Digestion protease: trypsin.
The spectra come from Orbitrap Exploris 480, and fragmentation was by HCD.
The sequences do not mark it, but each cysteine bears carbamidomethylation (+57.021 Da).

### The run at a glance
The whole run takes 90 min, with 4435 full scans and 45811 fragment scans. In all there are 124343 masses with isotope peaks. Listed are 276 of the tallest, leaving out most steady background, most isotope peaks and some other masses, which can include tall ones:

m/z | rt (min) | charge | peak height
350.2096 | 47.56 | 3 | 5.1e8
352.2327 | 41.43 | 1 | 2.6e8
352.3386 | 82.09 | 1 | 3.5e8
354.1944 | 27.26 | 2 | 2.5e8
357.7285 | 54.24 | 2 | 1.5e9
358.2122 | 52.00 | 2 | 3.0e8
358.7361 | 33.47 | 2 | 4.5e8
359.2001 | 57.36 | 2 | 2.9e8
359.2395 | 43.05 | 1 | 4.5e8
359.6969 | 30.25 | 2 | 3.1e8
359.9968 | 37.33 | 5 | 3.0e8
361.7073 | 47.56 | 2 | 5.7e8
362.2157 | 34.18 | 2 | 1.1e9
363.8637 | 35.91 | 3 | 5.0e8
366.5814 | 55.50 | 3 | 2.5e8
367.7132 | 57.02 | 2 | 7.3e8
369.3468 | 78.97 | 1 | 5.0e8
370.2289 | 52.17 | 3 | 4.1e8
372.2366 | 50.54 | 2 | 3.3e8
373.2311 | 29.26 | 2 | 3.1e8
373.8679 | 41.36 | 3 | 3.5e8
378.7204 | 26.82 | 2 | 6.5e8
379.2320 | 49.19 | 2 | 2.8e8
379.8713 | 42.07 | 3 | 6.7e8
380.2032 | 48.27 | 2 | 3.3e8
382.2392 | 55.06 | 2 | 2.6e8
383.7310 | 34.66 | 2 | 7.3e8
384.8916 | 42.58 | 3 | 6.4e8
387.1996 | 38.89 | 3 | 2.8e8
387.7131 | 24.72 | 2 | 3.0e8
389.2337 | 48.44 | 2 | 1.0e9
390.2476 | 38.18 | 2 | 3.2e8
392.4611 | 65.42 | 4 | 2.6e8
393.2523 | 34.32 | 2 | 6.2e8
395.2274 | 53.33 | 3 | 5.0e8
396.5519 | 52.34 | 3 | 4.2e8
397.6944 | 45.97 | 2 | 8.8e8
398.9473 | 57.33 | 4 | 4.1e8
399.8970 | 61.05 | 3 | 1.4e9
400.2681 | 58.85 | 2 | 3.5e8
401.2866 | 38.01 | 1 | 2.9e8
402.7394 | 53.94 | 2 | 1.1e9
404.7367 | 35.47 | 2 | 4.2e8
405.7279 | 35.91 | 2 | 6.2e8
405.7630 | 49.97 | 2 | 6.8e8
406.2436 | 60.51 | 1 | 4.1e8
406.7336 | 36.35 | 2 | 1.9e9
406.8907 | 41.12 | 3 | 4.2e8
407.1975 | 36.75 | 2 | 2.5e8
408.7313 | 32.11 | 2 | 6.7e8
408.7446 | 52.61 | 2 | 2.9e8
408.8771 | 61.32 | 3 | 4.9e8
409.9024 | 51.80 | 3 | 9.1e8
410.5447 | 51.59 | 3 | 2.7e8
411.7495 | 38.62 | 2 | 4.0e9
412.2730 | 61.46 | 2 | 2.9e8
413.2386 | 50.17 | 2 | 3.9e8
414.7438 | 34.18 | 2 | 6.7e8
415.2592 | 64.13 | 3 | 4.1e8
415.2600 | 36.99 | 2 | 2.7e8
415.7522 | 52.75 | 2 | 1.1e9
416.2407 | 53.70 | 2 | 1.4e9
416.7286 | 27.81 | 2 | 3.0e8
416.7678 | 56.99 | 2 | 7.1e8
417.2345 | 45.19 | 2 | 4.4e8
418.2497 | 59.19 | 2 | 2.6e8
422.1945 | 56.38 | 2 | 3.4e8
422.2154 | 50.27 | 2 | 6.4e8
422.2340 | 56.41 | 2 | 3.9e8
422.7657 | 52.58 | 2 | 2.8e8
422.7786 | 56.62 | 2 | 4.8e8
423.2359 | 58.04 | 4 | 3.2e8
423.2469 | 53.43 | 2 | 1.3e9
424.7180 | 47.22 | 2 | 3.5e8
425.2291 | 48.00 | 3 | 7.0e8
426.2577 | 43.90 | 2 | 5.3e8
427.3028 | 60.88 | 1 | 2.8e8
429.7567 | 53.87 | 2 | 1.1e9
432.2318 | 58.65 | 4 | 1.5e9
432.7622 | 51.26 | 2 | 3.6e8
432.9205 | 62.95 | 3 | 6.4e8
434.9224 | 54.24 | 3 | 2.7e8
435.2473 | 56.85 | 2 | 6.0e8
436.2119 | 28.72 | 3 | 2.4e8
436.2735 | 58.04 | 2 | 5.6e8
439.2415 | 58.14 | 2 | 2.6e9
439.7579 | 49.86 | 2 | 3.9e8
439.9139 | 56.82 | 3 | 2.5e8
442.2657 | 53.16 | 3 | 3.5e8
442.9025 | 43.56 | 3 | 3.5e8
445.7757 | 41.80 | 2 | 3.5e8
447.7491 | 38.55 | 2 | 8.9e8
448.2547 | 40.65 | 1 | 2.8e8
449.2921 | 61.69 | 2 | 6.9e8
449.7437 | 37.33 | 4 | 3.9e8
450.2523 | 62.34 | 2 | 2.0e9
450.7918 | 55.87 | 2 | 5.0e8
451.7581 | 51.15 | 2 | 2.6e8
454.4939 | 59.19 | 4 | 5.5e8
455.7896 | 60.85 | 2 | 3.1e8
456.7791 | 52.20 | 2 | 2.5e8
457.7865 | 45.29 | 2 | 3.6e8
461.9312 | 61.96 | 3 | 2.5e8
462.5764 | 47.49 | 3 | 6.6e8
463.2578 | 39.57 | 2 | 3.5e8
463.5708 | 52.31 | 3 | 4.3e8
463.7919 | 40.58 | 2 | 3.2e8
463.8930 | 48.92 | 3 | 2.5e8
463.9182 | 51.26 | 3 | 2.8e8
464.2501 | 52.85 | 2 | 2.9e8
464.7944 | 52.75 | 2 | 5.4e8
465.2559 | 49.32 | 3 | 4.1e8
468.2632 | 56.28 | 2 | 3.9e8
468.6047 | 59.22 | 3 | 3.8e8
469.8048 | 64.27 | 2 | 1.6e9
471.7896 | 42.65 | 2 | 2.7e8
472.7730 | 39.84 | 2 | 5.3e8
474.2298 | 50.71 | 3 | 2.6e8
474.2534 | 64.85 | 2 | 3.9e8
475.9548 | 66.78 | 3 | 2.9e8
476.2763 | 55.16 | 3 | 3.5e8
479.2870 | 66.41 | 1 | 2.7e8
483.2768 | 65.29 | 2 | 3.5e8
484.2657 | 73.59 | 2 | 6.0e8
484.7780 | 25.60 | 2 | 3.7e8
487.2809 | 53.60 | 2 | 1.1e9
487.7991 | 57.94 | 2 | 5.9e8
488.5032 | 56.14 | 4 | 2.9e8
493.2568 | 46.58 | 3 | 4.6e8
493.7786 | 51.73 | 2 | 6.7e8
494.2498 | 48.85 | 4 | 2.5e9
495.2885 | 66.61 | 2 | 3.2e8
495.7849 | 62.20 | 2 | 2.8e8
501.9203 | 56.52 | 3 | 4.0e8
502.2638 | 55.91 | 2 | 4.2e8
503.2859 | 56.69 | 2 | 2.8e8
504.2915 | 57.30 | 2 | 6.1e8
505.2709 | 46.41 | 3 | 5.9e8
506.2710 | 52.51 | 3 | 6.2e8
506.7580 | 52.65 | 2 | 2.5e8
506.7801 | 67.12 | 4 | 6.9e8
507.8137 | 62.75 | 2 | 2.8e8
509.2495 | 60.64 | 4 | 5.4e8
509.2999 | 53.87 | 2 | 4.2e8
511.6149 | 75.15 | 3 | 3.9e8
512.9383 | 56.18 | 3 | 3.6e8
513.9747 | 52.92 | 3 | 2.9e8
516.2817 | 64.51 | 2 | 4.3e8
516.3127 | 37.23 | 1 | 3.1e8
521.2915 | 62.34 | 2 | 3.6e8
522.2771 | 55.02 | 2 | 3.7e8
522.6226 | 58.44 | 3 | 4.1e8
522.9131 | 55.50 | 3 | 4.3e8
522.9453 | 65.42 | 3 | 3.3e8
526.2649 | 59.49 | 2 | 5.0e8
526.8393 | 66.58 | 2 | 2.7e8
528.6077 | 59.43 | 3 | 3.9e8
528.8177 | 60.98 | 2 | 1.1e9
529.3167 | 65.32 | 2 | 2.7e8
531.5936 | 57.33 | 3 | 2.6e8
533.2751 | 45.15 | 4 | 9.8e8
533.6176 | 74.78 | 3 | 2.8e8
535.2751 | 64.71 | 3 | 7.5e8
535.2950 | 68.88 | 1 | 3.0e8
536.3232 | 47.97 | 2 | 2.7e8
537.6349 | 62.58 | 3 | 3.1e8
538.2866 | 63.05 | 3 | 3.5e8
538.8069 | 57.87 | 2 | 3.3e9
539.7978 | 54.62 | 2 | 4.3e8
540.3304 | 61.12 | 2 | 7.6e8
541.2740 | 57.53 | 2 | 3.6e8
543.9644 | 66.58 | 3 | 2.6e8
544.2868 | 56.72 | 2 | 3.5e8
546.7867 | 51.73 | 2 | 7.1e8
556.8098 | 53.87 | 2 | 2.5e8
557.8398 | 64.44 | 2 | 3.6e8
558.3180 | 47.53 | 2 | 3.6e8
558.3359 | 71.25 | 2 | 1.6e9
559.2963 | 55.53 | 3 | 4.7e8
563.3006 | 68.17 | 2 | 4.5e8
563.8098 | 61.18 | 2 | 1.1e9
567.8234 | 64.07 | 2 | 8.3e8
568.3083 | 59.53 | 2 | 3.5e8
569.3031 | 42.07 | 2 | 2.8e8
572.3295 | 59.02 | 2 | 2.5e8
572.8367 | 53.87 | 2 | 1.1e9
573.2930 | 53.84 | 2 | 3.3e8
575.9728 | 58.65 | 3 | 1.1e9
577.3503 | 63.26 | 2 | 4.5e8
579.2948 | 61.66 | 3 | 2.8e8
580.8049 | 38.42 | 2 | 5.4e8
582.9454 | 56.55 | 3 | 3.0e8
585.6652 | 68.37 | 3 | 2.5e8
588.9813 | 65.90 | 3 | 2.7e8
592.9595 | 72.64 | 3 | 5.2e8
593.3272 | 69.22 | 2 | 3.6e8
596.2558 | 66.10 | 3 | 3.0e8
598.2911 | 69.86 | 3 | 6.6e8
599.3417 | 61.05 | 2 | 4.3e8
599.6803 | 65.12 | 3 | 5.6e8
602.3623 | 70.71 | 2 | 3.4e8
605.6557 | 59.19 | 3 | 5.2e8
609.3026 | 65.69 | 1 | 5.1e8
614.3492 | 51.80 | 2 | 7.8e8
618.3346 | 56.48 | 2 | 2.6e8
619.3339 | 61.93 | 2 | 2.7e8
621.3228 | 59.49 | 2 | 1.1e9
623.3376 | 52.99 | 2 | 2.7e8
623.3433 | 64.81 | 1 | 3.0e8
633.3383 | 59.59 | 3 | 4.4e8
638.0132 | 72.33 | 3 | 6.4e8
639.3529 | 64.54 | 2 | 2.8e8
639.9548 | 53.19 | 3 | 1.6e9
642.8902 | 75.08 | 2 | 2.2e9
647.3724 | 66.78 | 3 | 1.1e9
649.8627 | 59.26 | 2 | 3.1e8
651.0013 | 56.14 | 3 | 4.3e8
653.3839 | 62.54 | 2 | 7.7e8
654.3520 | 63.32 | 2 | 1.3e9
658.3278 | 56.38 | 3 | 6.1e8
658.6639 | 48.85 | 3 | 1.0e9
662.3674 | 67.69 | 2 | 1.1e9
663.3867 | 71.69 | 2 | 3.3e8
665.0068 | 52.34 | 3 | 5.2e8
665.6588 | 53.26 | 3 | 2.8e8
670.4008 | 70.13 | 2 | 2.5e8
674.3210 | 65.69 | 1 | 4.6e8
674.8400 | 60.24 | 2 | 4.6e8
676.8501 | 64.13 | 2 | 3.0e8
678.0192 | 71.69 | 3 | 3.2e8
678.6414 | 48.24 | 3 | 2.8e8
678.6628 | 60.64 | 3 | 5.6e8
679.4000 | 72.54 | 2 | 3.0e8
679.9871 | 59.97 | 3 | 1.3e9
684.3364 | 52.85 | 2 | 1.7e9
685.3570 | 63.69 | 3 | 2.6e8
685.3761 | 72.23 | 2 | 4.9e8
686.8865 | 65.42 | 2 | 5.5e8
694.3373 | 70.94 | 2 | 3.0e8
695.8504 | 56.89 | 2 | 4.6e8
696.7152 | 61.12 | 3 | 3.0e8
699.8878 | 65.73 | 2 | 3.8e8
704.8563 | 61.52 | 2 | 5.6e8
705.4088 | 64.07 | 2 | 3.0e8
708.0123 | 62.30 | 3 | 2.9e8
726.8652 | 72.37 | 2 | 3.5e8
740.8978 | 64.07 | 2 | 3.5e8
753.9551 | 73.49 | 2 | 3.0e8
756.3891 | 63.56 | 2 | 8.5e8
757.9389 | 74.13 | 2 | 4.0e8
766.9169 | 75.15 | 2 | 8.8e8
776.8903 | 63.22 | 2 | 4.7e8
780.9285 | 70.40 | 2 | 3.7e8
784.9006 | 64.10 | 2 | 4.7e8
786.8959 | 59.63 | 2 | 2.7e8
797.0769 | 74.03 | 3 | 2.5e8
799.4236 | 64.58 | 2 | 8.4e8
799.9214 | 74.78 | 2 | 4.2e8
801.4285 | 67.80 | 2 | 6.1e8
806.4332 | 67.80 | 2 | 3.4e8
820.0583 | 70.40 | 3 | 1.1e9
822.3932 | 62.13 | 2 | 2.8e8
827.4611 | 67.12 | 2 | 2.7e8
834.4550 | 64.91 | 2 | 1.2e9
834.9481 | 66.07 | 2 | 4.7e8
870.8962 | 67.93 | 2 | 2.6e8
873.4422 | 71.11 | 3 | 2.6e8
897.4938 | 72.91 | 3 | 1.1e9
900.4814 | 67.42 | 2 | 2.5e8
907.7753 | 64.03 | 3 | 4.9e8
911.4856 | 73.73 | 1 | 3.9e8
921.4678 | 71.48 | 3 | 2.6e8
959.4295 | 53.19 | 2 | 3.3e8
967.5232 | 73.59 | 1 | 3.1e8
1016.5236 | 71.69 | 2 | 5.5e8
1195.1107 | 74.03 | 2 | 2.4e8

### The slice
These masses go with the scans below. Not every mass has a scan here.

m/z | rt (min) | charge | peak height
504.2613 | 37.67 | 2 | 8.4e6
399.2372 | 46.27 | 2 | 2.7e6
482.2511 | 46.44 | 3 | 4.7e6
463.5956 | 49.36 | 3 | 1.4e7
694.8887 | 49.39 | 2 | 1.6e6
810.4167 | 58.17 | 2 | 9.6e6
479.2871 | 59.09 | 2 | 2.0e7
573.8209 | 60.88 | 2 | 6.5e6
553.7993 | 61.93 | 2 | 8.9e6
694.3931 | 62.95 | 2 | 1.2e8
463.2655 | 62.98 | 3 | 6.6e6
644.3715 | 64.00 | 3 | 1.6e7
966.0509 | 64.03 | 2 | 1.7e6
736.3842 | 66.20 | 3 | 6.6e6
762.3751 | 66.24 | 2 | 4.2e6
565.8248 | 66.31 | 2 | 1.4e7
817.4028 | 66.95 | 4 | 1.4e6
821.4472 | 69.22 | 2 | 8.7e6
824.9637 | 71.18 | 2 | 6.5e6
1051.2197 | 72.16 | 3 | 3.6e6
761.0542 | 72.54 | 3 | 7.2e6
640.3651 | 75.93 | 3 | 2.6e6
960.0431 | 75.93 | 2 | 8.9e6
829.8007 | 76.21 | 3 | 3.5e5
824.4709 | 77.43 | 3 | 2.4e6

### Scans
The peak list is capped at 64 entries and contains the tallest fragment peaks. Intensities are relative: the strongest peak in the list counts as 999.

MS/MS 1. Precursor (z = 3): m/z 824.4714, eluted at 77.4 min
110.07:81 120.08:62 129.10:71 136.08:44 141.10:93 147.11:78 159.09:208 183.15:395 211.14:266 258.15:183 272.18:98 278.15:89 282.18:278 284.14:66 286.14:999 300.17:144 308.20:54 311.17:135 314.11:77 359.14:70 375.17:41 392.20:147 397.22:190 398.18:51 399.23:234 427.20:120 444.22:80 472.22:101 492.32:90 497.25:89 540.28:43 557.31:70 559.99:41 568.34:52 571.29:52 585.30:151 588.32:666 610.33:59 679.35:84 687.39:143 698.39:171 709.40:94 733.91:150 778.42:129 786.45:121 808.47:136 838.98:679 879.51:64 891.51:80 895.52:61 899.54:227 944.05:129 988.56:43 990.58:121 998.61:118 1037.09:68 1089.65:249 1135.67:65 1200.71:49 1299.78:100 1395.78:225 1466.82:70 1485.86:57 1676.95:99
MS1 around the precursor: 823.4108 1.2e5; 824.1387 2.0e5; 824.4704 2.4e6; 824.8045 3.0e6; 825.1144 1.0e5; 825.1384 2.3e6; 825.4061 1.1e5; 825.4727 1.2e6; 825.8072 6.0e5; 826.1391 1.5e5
Interpretation: DGIIWPIPIAPYHVIVVPVNMK
Match probability: 99%
Assignments:
286.14 → b3
838.98 → y15^2
588.32 → y5
183.15 → internal PI-CO
282.18 → internal PIA
211.14 → internal PI
399.23 → b4
899.54 → y8
1395.78 → y12
159.09 → immonium W
397.22 → internal IWP
258.15 → a3
698.39 → y12^2
585.30 → b5
733.91 → y13^2
392.20 → y3
300.17 → internal IW
687.39 → y6
311.17 → internal PVN
944.05 → y17^2
786.45 → y7
998.61 → y9
1676.95 → y15
272.18 → internal IW-CO
709.40 → internal PYHVIV
492.32 → internal PIPIA
278.15 → y2
497.25 → internal PYHV
679.35 → internal PIAPYH
110.07 → immonium H
147.11 → y1
129.10 → y1-H2O
1466.82 → y13
557.31 → a5
1037.09 → y18^2
284.14 → internal WP
1135.67 → y10
895.52 → y16^2
610.33 → internal PYHVI
308.20 → internal PIP
571.29 → y5-NH3
568.34 → y10^2
398.18 → internal PYH
136.08 → immonium Y
375.17 → y3-NH3

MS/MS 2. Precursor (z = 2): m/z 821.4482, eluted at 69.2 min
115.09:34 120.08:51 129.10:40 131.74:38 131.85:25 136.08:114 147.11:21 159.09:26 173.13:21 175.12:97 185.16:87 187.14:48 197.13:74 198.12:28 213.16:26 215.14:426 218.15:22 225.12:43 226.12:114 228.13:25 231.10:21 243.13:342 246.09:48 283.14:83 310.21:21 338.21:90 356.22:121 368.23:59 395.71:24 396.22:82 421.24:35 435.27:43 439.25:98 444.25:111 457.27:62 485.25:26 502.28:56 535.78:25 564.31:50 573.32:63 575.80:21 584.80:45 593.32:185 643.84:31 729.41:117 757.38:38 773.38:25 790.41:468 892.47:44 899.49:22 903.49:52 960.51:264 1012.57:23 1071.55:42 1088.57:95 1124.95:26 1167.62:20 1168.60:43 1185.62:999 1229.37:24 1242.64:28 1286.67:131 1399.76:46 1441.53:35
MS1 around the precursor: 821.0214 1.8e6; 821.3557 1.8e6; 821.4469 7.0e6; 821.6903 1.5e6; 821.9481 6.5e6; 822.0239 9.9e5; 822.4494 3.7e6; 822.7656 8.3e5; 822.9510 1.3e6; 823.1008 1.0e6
Interpretation: EILTPQGLPEEFIR
Match probability: 99%
Assignments:
1185.62 → y10
790.41 → y6
215.14 → a2
243.13 → b2
960.51 → y8
593.32 → y10^2
1286.67 → y11
356.22 → b3
226.12 → internal PQ
439.25 → b4-H2O
175.12 → y1
1088.57 → y9
338.21 → b3-H2O
283.14 → internal PQG
396.22 → internal PQGL
457.27 → b4
903.49 → y7
120.08 → immonium F
564.31 → y4
1399.76 → y12
584.80 → y10-NH3^2
225.12 → b2-H2O
1168.60 → y10-NH3
435.27 → y3
1071.55 → y9-NH3
643.84 → y11^2
198.12 → internal PQ-CO
773.38 → y6-NH3
535.78 → y9-H2O^2
1167.62 → y10-H2O

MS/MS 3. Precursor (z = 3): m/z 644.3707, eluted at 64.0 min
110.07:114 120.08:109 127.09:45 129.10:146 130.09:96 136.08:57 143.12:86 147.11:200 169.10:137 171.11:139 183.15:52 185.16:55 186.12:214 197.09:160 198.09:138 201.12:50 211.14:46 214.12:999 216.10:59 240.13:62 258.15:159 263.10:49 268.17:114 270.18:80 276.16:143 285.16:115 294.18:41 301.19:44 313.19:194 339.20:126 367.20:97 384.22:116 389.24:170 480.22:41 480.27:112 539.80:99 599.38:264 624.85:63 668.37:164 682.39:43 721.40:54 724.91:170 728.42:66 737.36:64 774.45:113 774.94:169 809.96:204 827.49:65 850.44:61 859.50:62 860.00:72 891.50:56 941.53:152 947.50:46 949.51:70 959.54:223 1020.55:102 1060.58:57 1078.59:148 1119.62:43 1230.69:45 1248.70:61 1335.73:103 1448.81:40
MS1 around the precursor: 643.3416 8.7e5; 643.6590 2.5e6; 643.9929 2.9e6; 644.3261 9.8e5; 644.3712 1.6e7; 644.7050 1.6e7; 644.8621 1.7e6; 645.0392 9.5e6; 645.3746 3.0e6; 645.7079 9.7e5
Interpretation: VNVAVISGLHNVEPILEK
Match probability: 99%
Assignments:
214.12 → b2
599.38 → y5
186.12 → a2
809.96 → y15^2
147.11 → y1
313.19 → b3
389.24 → y3
724.91 → y13^2
668.37 → y12^2
197.09 → b2-NH3
258.15 → y2-H2O
941.53 → y8
1078.59 → y9
129.10 → y1-H2O
276.16 → y2
171.11 → internal VA
384.22 → b4
285.16 → internal NVA
110.07 → immonium H
774.45 → y14^2
1335.73 → y12
539.80 → y9^2
367.20 → b4-NH3
130.09 → y1-NH3
143.12 → internal VA-CO
270.18 → internal VAV
860.00 → y16^2 iso1
728.42 → y6
827.49 → y7
624.85 → y11^2
859.50 → y16^2
1248.70 → y11
1060.58 → y9-H2O
183.15 → internal PI-CO
201.12 → internal IS
211.14 → internal PI
1230.69 → y11-H2O
480.22 → internal HNVE
1448.81 → y13

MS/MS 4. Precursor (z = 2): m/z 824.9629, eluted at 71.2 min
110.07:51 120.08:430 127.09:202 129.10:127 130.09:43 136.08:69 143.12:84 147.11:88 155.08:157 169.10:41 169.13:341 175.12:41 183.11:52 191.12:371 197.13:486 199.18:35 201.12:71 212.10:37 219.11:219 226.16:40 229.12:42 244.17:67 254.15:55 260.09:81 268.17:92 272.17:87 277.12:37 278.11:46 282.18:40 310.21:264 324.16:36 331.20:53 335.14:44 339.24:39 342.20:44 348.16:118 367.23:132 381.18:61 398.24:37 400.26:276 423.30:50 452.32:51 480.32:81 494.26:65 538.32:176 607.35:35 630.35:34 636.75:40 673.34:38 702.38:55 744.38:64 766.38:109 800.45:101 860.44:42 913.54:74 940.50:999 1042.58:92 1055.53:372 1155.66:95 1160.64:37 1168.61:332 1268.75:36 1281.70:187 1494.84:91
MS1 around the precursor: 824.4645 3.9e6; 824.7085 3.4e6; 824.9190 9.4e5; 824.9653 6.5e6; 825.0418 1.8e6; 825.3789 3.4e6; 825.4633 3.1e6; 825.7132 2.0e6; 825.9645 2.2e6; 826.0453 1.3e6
Interpretation: GPPELLELGAIEVSPK
Match probability: 98%
Assignments:
127.09 → a2
155.08 → b2
129.10 → y1-H2O
800.45 → y8
1155.66 → y11
1042.58 → y10
1494.84 → y14
147.11 → y1
913.54 → y9
244.17 → y2
494.26 → b5
381.18 → b4
331.20 → y3
130.09 → y1-NH3
226.16 → y2-H2O
1268.75 → y12
607.35 → b6

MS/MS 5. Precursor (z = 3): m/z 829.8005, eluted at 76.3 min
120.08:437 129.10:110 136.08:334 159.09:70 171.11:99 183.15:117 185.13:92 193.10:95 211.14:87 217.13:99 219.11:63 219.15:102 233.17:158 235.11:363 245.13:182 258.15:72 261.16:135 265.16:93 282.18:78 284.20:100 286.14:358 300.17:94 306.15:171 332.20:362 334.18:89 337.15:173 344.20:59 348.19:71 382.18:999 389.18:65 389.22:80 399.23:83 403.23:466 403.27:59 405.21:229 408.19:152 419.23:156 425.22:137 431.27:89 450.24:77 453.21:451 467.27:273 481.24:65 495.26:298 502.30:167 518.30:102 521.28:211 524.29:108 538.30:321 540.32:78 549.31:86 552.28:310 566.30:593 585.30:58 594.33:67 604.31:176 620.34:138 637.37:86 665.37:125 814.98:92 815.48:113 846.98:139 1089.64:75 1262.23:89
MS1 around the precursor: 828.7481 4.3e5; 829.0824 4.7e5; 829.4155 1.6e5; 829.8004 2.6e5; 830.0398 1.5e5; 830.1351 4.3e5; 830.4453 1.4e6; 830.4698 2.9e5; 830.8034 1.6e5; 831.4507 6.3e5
Compared with scan 1, this peptide measures about 15.99 Da heavier. The peaks in common include that scan's b3, b4 and b5. Moved by the same mass, divided by the ion's charge: scan 1's y3 to 408.19, y5 to 604.31, y15^2 to 846.98.
Interpretation: DGIIWPIPIAPYHVIVVPVNM(+15.99)K
Match probability: 90%
Assignments:
286.14 → b3
136.08 → immonium Y
604.31 → y5
408.19 → y3
846.98 → y15^2
815.48 → y15-CH4SO^2 iso1
129.10 → y1-H2O
814.98 → y15-CH4SO^2
399.23 → b4
540.32 → y5-CH4SO
258.15 → a3
159.09 → immonium W
585.30 → b5

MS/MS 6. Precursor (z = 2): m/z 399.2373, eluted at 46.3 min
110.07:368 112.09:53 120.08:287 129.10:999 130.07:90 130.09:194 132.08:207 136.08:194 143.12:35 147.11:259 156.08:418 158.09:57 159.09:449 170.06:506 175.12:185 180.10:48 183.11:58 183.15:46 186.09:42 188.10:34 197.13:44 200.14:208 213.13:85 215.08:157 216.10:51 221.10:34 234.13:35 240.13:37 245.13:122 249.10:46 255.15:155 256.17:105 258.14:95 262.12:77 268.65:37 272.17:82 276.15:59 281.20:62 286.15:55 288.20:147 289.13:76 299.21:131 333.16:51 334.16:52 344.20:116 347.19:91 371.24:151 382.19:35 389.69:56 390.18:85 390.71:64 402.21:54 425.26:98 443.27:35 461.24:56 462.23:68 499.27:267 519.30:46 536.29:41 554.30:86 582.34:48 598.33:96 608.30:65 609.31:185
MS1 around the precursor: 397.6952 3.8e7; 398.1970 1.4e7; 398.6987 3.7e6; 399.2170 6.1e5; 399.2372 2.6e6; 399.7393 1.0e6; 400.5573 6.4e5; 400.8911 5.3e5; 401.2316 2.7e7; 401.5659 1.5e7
Interpretation: none found

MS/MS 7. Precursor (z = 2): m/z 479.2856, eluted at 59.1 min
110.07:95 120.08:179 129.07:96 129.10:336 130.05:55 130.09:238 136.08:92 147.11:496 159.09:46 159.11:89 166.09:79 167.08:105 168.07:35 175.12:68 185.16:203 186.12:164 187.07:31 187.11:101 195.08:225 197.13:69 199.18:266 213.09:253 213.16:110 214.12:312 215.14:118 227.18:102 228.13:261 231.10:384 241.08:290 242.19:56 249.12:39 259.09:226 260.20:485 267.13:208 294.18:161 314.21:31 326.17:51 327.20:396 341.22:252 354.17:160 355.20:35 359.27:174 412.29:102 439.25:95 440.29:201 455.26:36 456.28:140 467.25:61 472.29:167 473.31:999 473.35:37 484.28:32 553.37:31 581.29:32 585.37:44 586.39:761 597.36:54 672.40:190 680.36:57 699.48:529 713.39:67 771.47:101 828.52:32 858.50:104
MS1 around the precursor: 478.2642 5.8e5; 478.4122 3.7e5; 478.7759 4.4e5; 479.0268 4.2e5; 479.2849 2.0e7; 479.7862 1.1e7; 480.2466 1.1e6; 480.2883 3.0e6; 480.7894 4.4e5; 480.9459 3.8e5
Interpretation: EELINVLK
Match probability: 99%
Assignments:
473.31 → y4
586.39 → y5
699.48 → y6
147.11 → y1
260.20 → y2
327.20 → internal INV
231.10 → a2
129.10 → y1-H2O
214.12 → internal NV
241.08 → b2-H2O
199.18 → internal LI-CO
228.13 → internal IN
341.22 → internal LIN
130.09 → y1-NH3
259.09 → b2
185.16 → internal VL-CO
440.29 → internal LINV
359.27 → y3
186.12 → internal NV-CO
354.17 → b3-H2O
456.28 → y4-NH3
213.16 → internal VL
227.18 → internal LI
467.25 → b4-H2O
680.36 → b6-H2O
242.19 → y2-H2O
581.29 → b5-H2O
828.52 → y7
Looks chimeric with: VSVSLPSLR [z=2] - y1 175.12, b2 187.11, y4 472.29, y5 585.37, y6 672.40, y7 771.47, y8 858.50

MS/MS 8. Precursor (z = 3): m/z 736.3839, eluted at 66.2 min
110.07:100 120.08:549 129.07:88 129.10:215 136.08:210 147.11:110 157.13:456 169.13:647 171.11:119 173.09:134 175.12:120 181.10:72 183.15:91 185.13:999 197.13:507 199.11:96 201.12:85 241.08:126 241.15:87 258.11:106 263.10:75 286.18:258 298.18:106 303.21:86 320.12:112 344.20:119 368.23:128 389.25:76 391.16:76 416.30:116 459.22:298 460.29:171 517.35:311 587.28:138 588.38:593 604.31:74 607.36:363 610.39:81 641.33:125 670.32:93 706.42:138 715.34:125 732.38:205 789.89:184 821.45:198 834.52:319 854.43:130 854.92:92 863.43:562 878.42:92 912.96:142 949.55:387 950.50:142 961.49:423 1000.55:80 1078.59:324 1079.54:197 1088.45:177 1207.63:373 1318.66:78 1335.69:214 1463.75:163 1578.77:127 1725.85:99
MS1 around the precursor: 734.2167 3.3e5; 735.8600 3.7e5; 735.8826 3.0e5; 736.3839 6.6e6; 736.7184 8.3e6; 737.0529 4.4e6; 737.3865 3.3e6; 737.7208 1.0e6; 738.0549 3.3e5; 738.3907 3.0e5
Interpretation: LATPVFDGAQEEDVFATLRK
Match probability: 99%
Assignments:
185.13 → b2
169.13 → internal PV-CO
588.38 → y5
863.43 → y15^2
120.08 → immonium F
197.13 → internal PV
157.13 → a2
961.49 → y17^2
949.55 → y8
1207.63 → y10
1078.59 → y9
834.52 → y7
517.35 → y4
459.22 → internal PVFD
286.18 → b3
129.10 → y1-H2O
1335.69 → y11
732.38 → y13^2
789.89 → y14^2
1463.75 → y13
912.96 → y16^2
587.28 → internal PVFDGA
173.09 → internal AT
368.23 → y6^2
1578.77 → y14
641.33 → y17^3
171.11 → internal TP-CO
344.20 → internal PVF
416.30 → y3
320.12 → internal FDG
147.11 → y1
258.11 → internal QE
298.18 → internal TPV
1725.85 → y15
199.11 → internal TP
854.92 → y15-NH3^2
129.07 → internal GA
303.21 → y2
1318.66 → y11-NH3
391.16 → internal FDGA
263.10 → internal FD
604.31 → y10^2
181.10 → internal TP-H2O

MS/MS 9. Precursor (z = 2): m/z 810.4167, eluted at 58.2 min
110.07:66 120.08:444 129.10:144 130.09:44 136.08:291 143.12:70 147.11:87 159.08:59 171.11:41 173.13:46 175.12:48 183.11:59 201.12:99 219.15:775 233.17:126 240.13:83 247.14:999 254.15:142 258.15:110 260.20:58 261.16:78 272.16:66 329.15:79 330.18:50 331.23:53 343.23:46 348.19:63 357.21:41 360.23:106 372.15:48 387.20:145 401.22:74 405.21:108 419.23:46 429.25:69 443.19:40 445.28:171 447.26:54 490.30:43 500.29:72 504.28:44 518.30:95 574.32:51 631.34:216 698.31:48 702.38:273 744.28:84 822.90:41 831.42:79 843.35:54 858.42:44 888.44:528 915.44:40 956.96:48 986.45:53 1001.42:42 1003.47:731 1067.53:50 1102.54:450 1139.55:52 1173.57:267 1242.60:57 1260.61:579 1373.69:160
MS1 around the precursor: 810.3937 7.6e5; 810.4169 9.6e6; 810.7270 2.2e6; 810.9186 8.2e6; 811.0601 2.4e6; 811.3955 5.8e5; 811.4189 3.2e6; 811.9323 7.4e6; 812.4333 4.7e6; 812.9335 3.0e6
Interpretation: VFISAVDGEAGENALK
Match probability: 99%
Assignments:
247.14 → b2
219.15 → a2
1003.47 → y10
1260.61 → y13
888.44 → y9
1102.54 → y11
120.08 → immonium F
702.38 → y7
1173.57 → y12
631.34 → y6
445.28 → y4
1373.69 → y14
129.10 → y1-H2O
254.15 → internal ISA-H2O
233.17 → internal FI-CO
258.15 → internal SAV
360.23 → b3
201.12 → internal IS
518.30 → b5
147.11 → y1
240.13 → internal SAV-H2O
831.42 → y8
261.16 → internal FI
500.29 → b5-H2O
143.12 → internal AV-CO
429.25 → b4-H2O
272.16 → internal ISA
348.19 → internal FIS
183.11 → internal IS-H2O
159.08 → internal SA
260.20 → y2
1242.60 → y13-H2O
447.26 → b4
331.23 → y3
986.45 → y10-NH3
574.32 → y5
330.18 → internal FIS-H2O
372.15 → internal AGEN
419.23 → internal FISA
173.13 → internal IS-CO
130.09 → y1-NH3
490.30 → a5
171.11 → internal AV

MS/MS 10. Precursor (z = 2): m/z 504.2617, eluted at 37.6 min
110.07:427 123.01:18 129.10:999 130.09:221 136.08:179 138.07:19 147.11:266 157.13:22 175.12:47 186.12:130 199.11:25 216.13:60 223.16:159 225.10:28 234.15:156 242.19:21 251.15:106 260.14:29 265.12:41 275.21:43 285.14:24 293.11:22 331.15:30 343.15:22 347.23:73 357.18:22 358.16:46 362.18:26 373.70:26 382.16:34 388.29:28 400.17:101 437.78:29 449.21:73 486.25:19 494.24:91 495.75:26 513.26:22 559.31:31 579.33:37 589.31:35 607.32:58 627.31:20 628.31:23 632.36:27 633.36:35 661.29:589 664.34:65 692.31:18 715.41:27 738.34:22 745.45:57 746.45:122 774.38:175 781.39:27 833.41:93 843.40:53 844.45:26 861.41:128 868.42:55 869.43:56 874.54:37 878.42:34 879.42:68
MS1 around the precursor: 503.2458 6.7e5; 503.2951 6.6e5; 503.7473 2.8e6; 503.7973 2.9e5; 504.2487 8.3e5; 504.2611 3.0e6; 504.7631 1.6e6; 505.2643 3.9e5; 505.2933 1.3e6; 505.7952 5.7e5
Interpretation: YERPDLSK
Match probability: 99%
Assignments:
129.10 → y1-H2O
661.29 → b5
147.11 → y1
130.09 → y1-NH3
136.08 → immonium Y
774.38 → b6
234.15 → y2
861.41 → b7
833.41 → a7
347.23 → y3
449.21 → b3
216.13 → y2-H2O
843.40 → b7-H2O
265.12 → a2
559.31 → y5
331.15 → b5^2
715.41 → y6
495.75 → prec-NH3^2
844.45 → y7
293.11 → b2

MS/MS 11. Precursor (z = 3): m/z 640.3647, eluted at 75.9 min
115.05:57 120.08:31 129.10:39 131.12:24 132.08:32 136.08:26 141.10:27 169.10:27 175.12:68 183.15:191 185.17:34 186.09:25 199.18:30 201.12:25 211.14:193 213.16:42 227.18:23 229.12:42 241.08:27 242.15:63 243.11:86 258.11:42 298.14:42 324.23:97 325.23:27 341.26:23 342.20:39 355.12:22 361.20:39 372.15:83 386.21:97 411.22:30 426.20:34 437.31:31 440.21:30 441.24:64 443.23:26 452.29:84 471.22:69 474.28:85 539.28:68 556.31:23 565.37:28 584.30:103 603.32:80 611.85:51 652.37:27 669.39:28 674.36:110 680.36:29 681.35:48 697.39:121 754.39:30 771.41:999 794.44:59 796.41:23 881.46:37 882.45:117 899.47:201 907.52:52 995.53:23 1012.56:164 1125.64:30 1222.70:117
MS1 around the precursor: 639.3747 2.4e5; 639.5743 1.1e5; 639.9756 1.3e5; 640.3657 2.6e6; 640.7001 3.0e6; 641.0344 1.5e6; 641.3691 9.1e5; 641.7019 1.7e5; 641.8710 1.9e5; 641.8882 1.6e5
Interpretation: GGQEVLLPIIQPAELWR
Match probability: 99%
Assignments:
771.41 → y6
899.47 → y7
211.14 → internal LP
183.15 → internal LP-CO
1012.56 → y8
697.39 → b7
1222.70 → y10
882.45 → y7-NH3
674.36 → y5
584.30 → b6
324.23 → internal LLP
386.21 → y6^2
243.11 → b3
474.28 → y3
452.29 → internal PIIQ
372.15 → b4
603.32 → y4
471.22 → b5
175.12 → y1
441.24 → y7-H2O^2
242.15 → internal IQ
794.44 → b8
115.05 → b2
907.52 → b9
611.85 → y10^2
213.16 → internal VL
258.11 → internal QE
298.14 → internal PAE
229.12 → internal EV
342.20 → internal EVL
361.20 → y2
881.46 → y7-H2O
185.17 → internal VL-CO
426.20 → internal QPAE
437.31 → internal LLPI
1125.64 → y9
754.39 → y6-NH3
199.18 → internal LL-CO
411.22 → internal PAEL
680.36 → b7-NH3
669.39 → a7
169.10 → internal PA
141.10 → internal PA-CO
443.23 → a5
201.12 → internal EV-CO
186.09 → internal GQ
556.31 → a6
227.18 → internal LL
995.53 → y8-NH3
355.12 → b4-NH3

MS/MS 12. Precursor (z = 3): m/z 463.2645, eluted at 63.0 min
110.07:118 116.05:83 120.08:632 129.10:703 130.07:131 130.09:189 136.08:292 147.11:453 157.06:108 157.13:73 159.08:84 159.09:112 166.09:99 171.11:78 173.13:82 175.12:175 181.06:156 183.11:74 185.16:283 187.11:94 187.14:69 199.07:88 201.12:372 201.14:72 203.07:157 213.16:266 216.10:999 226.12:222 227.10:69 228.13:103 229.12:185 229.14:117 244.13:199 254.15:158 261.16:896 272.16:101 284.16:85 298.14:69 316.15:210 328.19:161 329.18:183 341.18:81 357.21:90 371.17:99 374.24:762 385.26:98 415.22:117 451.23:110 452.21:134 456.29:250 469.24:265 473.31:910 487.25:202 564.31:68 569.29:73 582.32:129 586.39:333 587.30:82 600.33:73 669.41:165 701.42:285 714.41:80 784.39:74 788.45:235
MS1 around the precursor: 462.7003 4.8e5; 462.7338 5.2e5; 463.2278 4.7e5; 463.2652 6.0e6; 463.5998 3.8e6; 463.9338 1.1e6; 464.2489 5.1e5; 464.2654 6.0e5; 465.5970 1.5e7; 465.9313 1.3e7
Interpretation: SQIGTLSDIVLNK
Match probability: 99%
Assignments:
216.10 → b2
473.31 → y4
261.16 → y2
374.24 → y3
129.10 → y1-H2O
147.11 → y1
201.12 → internal LS
586.39 → y5
701.42 → y6
185.16 → internal IV-CO
213.16 → internal IV
469.24 → b5-H2O
788.45 → y7
316.15 → internal LSD
487.25 → b5
244.13 → y2-NH3
130.09 → y1-NH3
229.12 → internal DI
329.18 → b3
328.19 → internal DIV
254.15 → internal IGT-H2O
203.07 → internal SD
582.32 → b6-H2O
415.22 → internal SDIV
228.13 → internal LN
272.16 → internal IGT
357.21 → y3-NH3
199.07 → b2-NH3
159.08 → internal GT
173.13 → internal LS-CO
171.11 → internal IG
784.39 → b8-H2O
183.11 → internal LS-H2O
600.33 → b6
298.14 → internal LSD-H2O

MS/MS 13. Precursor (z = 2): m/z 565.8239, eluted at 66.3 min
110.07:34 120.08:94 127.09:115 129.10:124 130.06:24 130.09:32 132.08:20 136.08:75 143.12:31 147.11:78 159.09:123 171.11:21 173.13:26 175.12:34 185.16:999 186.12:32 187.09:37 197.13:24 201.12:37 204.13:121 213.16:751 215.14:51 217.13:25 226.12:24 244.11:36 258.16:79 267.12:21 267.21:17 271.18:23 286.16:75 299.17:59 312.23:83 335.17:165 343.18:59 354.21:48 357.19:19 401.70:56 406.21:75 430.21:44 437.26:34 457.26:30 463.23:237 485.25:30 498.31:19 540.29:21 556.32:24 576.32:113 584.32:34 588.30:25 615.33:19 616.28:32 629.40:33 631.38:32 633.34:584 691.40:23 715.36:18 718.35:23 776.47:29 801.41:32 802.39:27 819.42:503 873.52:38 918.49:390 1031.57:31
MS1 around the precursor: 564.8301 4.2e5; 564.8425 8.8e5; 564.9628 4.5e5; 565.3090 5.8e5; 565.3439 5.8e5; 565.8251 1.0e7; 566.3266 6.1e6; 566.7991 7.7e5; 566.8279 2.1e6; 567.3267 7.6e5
Interpretation: VIVWGLGAMGK
Match probability: 99%
Assignments:
185.16 → a2
213.16 → b2
633.34 → y7
819.42 → y8
918.49 → y9
463.23 → y5
335.17 → y3
129.10 → y1-H2O
159.09 → immonium W
204.13 → y2
576.32 → y6
312.23 → b3
258.16 → internal VW-CO
147.11 → y1
406.21 → y4
286.16 → internal VW
343.18 → internal VWG
299.17 → internal GLGA
401.70 → y8-NH3^2
244.11 → internal WG
130.09 → y1-NH3
186.12 → y2-H2O
143.12 → internal GL-CO
1031.57 → y10
802.39 → y8-NH3
171.11 → internal GL
498.31 → b4
357.19 → internal WGL

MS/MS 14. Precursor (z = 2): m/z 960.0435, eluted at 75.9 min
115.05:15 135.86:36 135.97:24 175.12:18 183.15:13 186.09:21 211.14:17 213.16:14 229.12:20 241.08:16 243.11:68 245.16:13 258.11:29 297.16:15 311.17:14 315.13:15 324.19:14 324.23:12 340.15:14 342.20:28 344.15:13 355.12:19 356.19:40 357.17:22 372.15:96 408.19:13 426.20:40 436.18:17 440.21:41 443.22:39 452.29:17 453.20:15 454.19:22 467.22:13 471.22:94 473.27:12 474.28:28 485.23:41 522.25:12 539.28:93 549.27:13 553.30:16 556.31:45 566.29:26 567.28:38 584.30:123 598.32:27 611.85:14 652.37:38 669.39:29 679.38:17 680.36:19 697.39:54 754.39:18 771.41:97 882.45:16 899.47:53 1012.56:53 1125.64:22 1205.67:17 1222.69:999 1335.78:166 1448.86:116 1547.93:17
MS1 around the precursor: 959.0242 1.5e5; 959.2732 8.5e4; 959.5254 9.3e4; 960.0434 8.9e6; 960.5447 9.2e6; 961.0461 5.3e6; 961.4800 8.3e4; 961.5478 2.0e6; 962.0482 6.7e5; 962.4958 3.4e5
The same neutral mass as scan 11, in a different charge state and at about the same time. Shared peaks include scan 11's y1, y3, y6, y7, y8, y9, y10 and y10^2.
Interpretation: GGQEVLLPIIQPAELWR
Match probability: 99%
Assignments:
1222.69 → y10
1335.78 → y11
584.30 → b6
1448.86 → y12
771.41 → y6
372.15 → b4
471.22 → b5
243.11 → b3
697.39 → b7
899.47 → y7
1012.56 → y8
556.31 → a6
426.20 → internal QPAE
443.22 → a5
567.28 → b6-NH3
258.11 → internal QE
669.39 → a7
474.28 → y3
342.20 → internal EVL
566.29 → b6-H2O
357.17 → internal QEV
1125.64 → y9
454.19 → b5-NH3
186.09 → internal GQ
229.12 → internal EV
680.36 → b7-NH3
355.12 → b4-NH3
754.39 → y6-NH3
175.12 → y1
1205.67 → y10-NH3
211.14 → internal LP
679.38 → b7-H2O
1547.93 → y13
452.29 → internal PIIQ
882.45 → y7-NH3
115.05 → b2
297.16 → internal QPA
315.13 → internal GQE
611.85 → y10^2
324.19 → internal EVL-H2O
213.16 → internal VL
183.15 → internal LP-CO
344.15 → a4
324.23 → internal LLP

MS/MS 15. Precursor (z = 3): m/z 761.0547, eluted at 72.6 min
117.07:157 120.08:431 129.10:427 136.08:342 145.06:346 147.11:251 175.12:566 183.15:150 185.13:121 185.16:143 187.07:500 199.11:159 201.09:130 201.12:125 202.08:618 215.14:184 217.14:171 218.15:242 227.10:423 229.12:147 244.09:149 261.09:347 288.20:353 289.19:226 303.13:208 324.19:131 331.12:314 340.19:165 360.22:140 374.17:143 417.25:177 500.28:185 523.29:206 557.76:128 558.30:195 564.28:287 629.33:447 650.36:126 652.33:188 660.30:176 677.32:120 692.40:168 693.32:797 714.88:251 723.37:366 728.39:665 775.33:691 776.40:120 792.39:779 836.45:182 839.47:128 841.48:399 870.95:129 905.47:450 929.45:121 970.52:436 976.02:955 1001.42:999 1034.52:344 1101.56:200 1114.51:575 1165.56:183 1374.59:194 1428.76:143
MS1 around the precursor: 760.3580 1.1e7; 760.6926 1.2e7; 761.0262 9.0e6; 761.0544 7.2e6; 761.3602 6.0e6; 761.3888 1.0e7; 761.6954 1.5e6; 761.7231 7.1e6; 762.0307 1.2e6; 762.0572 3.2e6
Interpretation: SGGEPLIRPDFFELAEYAAAK
Match probability: 99%
Assignments:
976.02 → y17^2
202.08 → b3
120.08 → immonium F
129.10 → y1-H2O
723.37 → y7
145.06 → b2
136.08 → immonium Y
331.12 → b4
147.11 → y1
218.15 → y2
289.19 → y3
303.13 → a4
523.29 → y5
652.33 → y6
836.45 → y8
692.40 → internal PLIRPD
340.19 → internal EPL
117.07 → a2
244.09 → internal GGE
360.22 → y4
870.95 → y15^2
201.12 → y2-NH3

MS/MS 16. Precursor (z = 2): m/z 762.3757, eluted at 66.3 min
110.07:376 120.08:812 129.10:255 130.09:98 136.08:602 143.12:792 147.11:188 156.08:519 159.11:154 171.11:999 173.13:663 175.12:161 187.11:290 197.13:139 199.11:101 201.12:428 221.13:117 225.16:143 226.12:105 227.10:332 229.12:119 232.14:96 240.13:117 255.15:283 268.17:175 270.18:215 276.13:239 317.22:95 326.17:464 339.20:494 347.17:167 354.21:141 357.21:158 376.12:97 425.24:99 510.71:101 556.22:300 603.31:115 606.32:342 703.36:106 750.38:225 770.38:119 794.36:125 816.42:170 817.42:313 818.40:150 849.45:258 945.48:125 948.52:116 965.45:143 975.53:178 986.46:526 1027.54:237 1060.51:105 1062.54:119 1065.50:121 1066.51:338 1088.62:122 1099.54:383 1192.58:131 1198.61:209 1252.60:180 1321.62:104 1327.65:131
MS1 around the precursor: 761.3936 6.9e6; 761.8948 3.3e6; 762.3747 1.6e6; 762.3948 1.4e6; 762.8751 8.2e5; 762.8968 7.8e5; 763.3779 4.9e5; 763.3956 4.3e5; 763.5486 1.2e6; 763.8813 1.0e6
Interpretation: SLMDEVVFNGDGIK
Match probability: 99%
Assignments:
120.08 → immonium F
173.13 → a2
201.12 → b2
849.45 → y8
129.10 → y1-H2O
750.38 → y7
147.11 → y1
1192.58 → y11
948.52 → y9
603.31 → y6
130.09 → y1-NH3
317.22 → y3

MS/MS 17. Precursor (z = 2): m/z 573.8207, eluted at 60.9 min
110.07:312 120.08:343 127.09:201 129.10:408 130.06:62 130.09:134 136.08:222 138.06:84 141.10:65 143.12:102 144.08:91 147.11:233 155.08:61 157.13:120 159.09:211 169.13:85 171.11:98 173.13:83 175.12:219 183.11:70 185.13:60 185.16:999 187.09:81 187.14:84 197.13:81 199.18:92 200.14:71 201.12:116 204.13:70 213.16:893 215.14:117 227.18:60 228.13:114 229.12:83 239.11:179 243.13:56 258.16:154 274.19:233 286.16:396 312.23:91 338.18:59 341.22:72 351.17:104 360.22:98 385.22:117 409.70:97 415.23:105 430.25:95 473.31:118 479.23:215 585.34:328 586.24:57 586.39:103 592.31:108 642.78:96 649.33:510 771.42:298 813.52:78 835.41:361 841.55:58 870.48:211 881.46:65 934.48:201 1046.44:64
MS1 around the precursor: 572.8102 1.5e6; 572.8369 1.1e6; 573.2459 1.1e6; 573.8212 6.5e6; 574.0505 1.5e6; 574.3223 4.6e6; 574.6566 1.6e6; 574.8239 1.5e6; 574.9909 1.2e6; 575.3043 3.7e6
Compared with scan 13, the neutral mass is about 15.99 Da heavier. Recurring here: that scan's b2, b3, y1 and y2. Moved by the same mass: that scan's y3 to 351.17, y5 to 479.23, y6 to 592.31, y7 to 649.33, y8 to 835.41.
Interpretation: VIVWGLGAM(+15.99)GK
Match probability: 99%
Assignments:
185.16 → a2
213.16 → b2
649.33 → y7
129.10 → y1-H2O
835.41 → y8
585.34 → y7-CH4SO
771.42 → y8-CH4SO
147.11 → y1
479.23 → y5
159.09 → immonium W
870.48 → y9-CH4SO
934.48 → y9
130.09 → y1-NH3
228.13 → internal GLG
592.31 → y6
415.23 → y5-CH4SO
351.17 → y3
409.70 → y8-NH3^2
312.23 → b3
204.13 → y2

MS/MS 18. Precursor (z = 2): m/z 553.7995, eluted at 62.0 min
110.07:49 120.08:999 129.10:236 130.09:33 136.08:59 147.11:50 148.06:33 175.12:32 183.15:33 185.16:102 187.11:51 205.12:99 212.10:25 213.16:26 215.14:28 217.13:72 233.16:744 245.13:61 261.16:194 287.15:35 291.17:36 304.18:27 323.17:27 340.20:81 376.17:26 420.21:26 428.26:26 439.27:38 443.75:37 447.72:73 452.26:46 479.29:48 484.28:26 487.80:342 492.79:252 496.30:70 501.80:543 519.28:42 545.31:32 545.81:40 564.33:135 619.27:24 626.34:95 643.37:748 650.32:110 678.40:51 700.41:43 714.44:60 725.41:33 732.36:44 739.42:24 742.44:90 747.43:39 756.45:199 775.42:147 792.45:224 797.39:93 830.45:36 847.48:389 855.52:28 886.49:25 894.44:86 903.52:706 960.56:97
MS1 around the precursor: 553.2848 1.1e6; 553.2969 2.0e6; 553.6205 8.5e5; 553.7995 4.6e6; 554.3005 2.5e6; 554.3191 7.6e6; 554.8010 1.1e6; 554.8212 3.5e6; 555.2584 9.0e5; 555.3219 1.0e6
Interpretation: VLPFMVESGK
Match probability: 99%
Assignments:
120.08 → immonium F
129.10 → y1-H2O
650.32 → y6
185.16 → a2
797.39 → y7
894.44 → y8
447.72 → y8^2
187.11 → y2-NH3
147.11 → y1
519.28 → y5
439.27 → b4-H2O
291.17 → y3
130.09 → y1-NH3
420.21 → y4
376.17 → internal PFM
213.16 → b2

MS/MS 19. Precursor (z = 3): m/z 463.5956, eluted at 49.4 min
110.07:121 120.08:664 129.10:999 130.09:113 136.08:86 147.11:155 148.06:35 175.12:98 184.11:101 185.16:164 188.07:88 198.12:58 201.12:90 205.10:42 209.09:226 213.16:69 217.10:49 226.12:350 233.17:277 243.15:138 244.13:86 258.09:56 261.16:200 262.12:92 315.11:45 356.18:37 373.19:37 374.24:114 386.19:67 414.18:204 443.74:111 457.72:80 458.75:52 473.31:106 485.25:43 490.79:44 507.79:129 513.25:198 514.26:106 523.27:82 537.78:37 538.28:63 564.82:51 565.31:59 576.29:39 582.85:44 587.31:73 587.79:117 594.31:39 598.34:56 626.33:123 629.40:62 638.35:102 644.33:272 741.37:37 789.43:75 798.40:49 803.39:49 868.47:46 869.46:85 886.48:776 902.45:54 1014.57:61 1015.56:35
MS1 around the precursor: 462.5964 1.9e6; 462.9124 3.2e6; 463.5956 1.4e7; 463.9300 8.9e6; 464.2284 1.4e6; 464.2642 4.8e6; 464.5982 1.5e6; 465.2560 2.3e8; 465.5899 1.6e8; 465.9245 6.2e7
Interpretation: IFNKPCGVVLNK
Match probability: 99%
Assignments:
129.10 → y1-H2O
886.48 → y8
120.08 → immonium F
233.17 → a2
414.18 → internal PCGV
261.16 → b2
513.25 → internal PCGVV
185.16 → internal VL-CO
147.11 → y1
243.15 → b2-H2O
507.79 → y9^2
626.33 → internal PCGVVL
374.24 → y3
130.09 → y1-NH3
443.74 → y8^2
473.31 → y4
638.35 → y11^2
262.12 → internal FN
244.13 → y2-NH3
869.46 → y8-NH3
789.43 → y7
213.16 → internal VL
386.19 → internal KPC
629.40 → y6
1014.57 → y9
258.09 → internal PC
564.82 → b10^2
315.11 → internal PCG

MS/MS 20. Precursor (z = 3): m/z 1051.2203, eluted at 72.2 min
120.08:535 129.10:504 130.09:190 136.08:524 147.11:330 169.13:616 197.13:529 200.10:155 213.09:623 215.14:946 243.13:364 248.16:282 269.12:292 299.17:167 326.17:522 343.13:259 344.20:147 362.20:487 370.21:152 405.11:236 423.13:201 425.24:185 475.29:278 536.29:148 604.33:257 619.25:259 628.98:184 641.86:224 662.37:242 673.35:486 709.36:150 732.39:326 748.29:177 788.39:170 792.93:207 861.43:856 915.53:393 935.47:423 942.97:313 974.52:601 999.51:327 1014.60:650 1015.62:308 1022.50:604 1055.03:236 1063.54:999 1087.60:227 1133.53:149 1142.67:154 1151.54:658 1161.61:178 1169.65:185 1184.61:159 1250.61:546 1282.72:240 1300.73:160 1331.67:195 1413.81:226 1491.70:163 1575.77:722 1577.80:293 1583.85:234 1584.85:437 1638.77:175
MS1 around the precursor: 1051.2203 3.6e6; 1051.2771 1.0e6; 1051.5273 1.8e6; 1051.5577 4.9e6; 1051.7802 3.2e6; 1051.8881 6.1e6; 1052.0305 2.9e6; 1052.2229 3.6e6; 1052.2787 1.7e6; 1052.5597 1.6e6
Interpretation: KLGQIDFLVQGTLYPDIVESGTDTAETIK
Match probability: 90%
Assignments:
1575.77 → y15
1151.54 → y11
1014.60 → b9
1022.50 → y10
1250.61 → y12
120.08 → immonium F
136.08 → immonium Y
326.17 → internal PDI
129.10 → y1-H2O
673.35 → y13-H2O^2
935.47 → y9
915.53 → b8
147.11 → y1
662.37 → y6
1282.72 → b12-H2O
1413.81 → b13
641.86 → b12-H2O^2
130.09 → y1-NH3
425.24 → internal PDIV
788.39 → y15^2
299.17 → internal LGQ
1300.73 → b12
1133.53 → y11-H2O
Looks chimeric with: ELPPPMLHPGTLKPCTIEDLQPVFCDELIEQELNTK [z=4] - b2 243.13, y2 248.16, y3 362.20, y4 475.29, y5 604.33, y6 732.39, y7 861.43, y8 974.52, y9 1087.60, y11 1331.67, y12 1491.70, y13 1638.77

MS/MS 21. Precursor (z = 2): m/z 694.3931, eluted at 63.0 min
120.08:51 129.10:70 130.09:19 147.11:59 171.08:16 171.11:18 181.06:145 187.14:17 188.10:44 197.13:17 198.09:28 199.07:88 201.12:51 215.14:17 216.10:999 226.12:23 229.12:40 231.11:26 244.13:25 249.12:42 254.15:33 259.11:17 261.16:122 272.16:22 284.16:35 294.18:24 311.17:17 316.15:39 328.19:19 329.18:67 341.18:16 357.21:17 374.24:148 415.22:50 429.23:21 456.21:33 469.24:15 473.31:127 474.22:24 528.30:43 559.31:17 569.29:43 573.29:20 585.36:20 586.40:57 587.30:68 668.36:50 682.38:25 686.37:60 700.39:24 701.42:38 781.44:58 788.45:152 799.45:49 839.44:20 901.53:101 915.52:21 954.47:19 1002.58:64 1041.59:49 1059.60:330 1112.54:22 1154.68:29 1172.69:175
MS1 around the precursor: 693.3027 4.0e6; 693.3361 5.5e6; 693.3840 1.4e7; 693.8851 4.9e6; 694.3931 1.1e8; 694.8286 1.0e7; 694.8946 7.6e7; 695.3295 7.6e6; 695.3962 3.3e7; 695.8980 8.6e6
Same neutral mass as scan 12, in a different charge state and at about the same time. Shared peaks include that scan's b2, b3, y1, y2, y3, y4, y6 and y7.
Interpretation: SQIGTLSDIVLNK
Match probability: 99%
Assignments:
216.10 → b2
1059.60 → y10
1172.69 → y11
788.45 → y7
374.24 → y3
473.31 → y4
261.16 → y2
901.53 → y8
199.07 → b2-NH3
129.10 → y1-H2O
329.18 → b3
1002.58 → y9
147.11 → y1
201.12 → internal LS
415.22 → internal SDIV
1041.59 → y10-H2O
188.10 → a2
229.12 → internal DI
316.15 → internal LSD
701.42 → y6
254.15 → internal IGT-H2O
1154.68 → y11-H2O
198.09 → b2-H2O
244.13 → y2-NH3
272.16 → internal IGT
429.23 → internal LSDI
328.19 → internal DIV
130.09 → y1-NH3
171.11 → internal IG
215.14 → internal TL
187.14 → internal TL-CO
311.17 → b3-H2O
197.13 → internal TL-H2O
357.21 → y3-NH3
469.24 → b5-H2O

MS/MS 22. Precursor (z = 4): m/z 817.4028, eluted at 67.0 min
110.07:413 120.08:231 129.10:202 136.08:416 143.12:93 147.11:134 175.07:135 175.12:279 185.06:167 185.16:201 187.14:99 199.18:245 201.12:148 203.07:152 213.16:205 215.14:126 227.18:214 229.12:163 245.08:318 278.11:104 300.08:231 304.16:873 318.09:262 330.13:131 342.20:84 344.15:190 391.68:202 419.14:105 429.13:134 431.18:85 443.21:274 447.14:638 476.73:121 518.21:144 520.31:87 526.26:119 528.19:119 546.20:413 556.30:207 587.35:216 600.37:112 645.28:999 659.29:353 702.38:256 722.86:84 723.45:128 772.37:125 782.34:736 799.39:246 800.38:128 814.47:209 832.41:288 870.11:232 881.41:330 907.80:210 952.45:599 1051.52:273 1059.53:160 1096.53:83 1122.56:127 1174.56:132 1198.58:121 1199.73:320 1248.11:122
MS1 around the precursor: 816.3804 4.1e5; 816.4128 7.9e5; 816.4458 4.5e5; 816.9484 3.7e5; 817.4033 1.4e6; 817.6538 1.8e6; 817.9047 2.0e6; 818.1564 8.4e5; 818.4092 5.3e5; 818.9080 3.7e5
Interpretation: DSDEVLIVATTRPETMLGDTAVAVHPEDER
Match probability: 99%
Assignments:
645.28 → y5
304.16 → y2
782.34 → y6
447.14 → b4
952.45 → y8
546.20 → b5
110.07 → immonium H
659.29 → b6
881.41 → y7
245.08 → internal DE
832.41 → y23^3
175.12 → y1
1051.52 → y9
318.09 → b3
799.39 → y22^3
199.18 → internal LI-CO
870.11 → y24^3
300.08 → b3-H2O
227.18 → internal LI
907.80 → y25^3
213.16 → internal VL
391.68 → y6^2
185.16 → internal VL-CO
344.15 → internal DEV
185.06 → b2-H2O
229.12 → internal EV
203.07 → b2
201.12 → internal EV-CO
518.21 → a5
175.07 → a2
429.13 → b4-H2O
1122.56 → y10
772.37 → b7
1248.11 → y23^2
1198.58 → y22^2
476.73 → y8^2
526.26 → y9^2
528.19 → b5-H2O
419.14 → a4
431.18 → internal SDEV
342.20 → internal EVL

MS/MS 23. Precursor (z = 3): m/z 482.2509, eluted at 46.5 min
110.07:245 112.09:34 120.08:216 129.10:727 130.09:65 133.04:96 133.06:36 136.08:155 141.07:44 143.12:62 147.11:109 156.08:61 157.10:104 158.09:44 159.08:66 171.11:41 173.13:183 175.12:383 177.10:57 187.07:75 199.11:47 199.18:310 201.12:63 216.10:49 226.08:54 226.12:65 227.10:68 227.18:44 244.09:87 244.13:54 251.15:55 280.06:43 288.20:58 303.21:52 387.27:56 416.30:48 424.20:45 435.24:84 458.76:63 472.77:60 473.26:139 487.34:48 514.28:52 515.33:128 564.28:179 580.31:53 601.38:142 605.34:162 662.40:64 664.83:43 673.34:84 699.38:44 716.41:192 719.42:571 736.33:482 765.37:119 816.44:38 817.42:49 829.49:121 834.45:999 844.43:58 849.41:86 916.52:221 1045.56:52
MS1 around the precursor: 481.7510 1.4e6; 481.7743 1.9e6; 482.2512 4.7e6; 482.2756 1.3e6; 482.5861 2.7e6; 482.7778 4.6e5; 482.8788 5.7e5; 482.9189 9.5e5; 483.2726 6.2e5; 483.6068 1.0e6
Interpretation: VGENESLDNALKR
Match probability: 99%
Assignments:
129.10 → a2
175.12 → y1
916.52 → y8
716.41 → y6
601.38 → y5
829.49 → y7
157.10 → b2
673.34 → y12^2
458.76 → y8^2
580.31 → y10^2
1045.56 → y9
514.28 → y9-H2O^2
303.21 → y2
487.34 → y4
416.30 → y3
699.38 → y6-NH3
158.09 → y1-NH3
664.83 → y12-NH3^2
112.09 → immonium R-NH3
Looks chimeric with: KDGFQVLR [z=2] - b2 244.13, y2 288.20, y3 387.27, y4 515.33, y5 662.40, y6 719.42, y7 834.45

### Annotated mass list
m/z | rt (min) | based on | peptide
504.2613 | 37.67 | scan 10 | YERPDLSK
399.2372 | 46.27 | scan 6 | not assigned
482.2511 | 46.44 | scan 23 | VGENESLDNALKR
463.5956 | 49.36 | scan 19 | IFNKPCGVVLNK
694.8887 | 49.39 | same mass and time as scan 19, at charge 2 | IFNKPCGVVLNK
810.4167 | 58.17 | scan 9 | VFISAVDGEAGENALK
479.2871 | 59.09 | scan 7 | EELINVLK
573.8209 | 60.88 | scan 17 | VIVWGLGAM(+15.99)GK
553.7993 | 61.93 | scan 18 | VLPFMVESGK
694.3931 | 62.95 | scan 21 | SQIGTLSDIVLNK
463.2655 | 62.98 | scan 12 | SQIGTLSDIVLNK
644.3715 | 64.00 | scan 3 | VNVAVISGLHNVEPILEK
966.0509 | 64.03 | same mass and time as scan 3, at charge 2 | VNVAVISGLHNVEPILEK
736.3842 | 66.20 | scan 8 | LATPVFDGAQEEDVFATLRK
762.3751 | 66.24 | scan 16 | SLMDEVVFNGDGIK
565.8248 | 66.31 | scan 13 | VIVWGLGAMGK
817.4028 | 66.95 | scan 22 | DSDEVLIVATTRPETMLGDTAVAVHPEDER
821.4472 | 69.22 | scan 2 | EILTPQGLPEEFIR
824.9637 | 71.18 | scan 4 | GPPELLELGAIEVSPK
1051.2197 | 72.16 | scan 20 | KLGQIDFLVQGTLYPDIVESGTDTAETIK
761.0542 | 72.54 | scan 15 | SGGEPLIRPDFFELAEYAAAK
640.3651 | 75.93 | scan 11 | GGQEVLLPIIQPAELWR
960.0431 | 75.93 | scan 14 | GGQEVLLPIIQPAELWR
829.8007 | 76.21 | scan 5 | DGIIWPIPIAPYHVIVVPVNM(+15.99)K
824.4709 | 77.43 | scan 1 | DGIIWPIPIAPYHVIVVPVNMK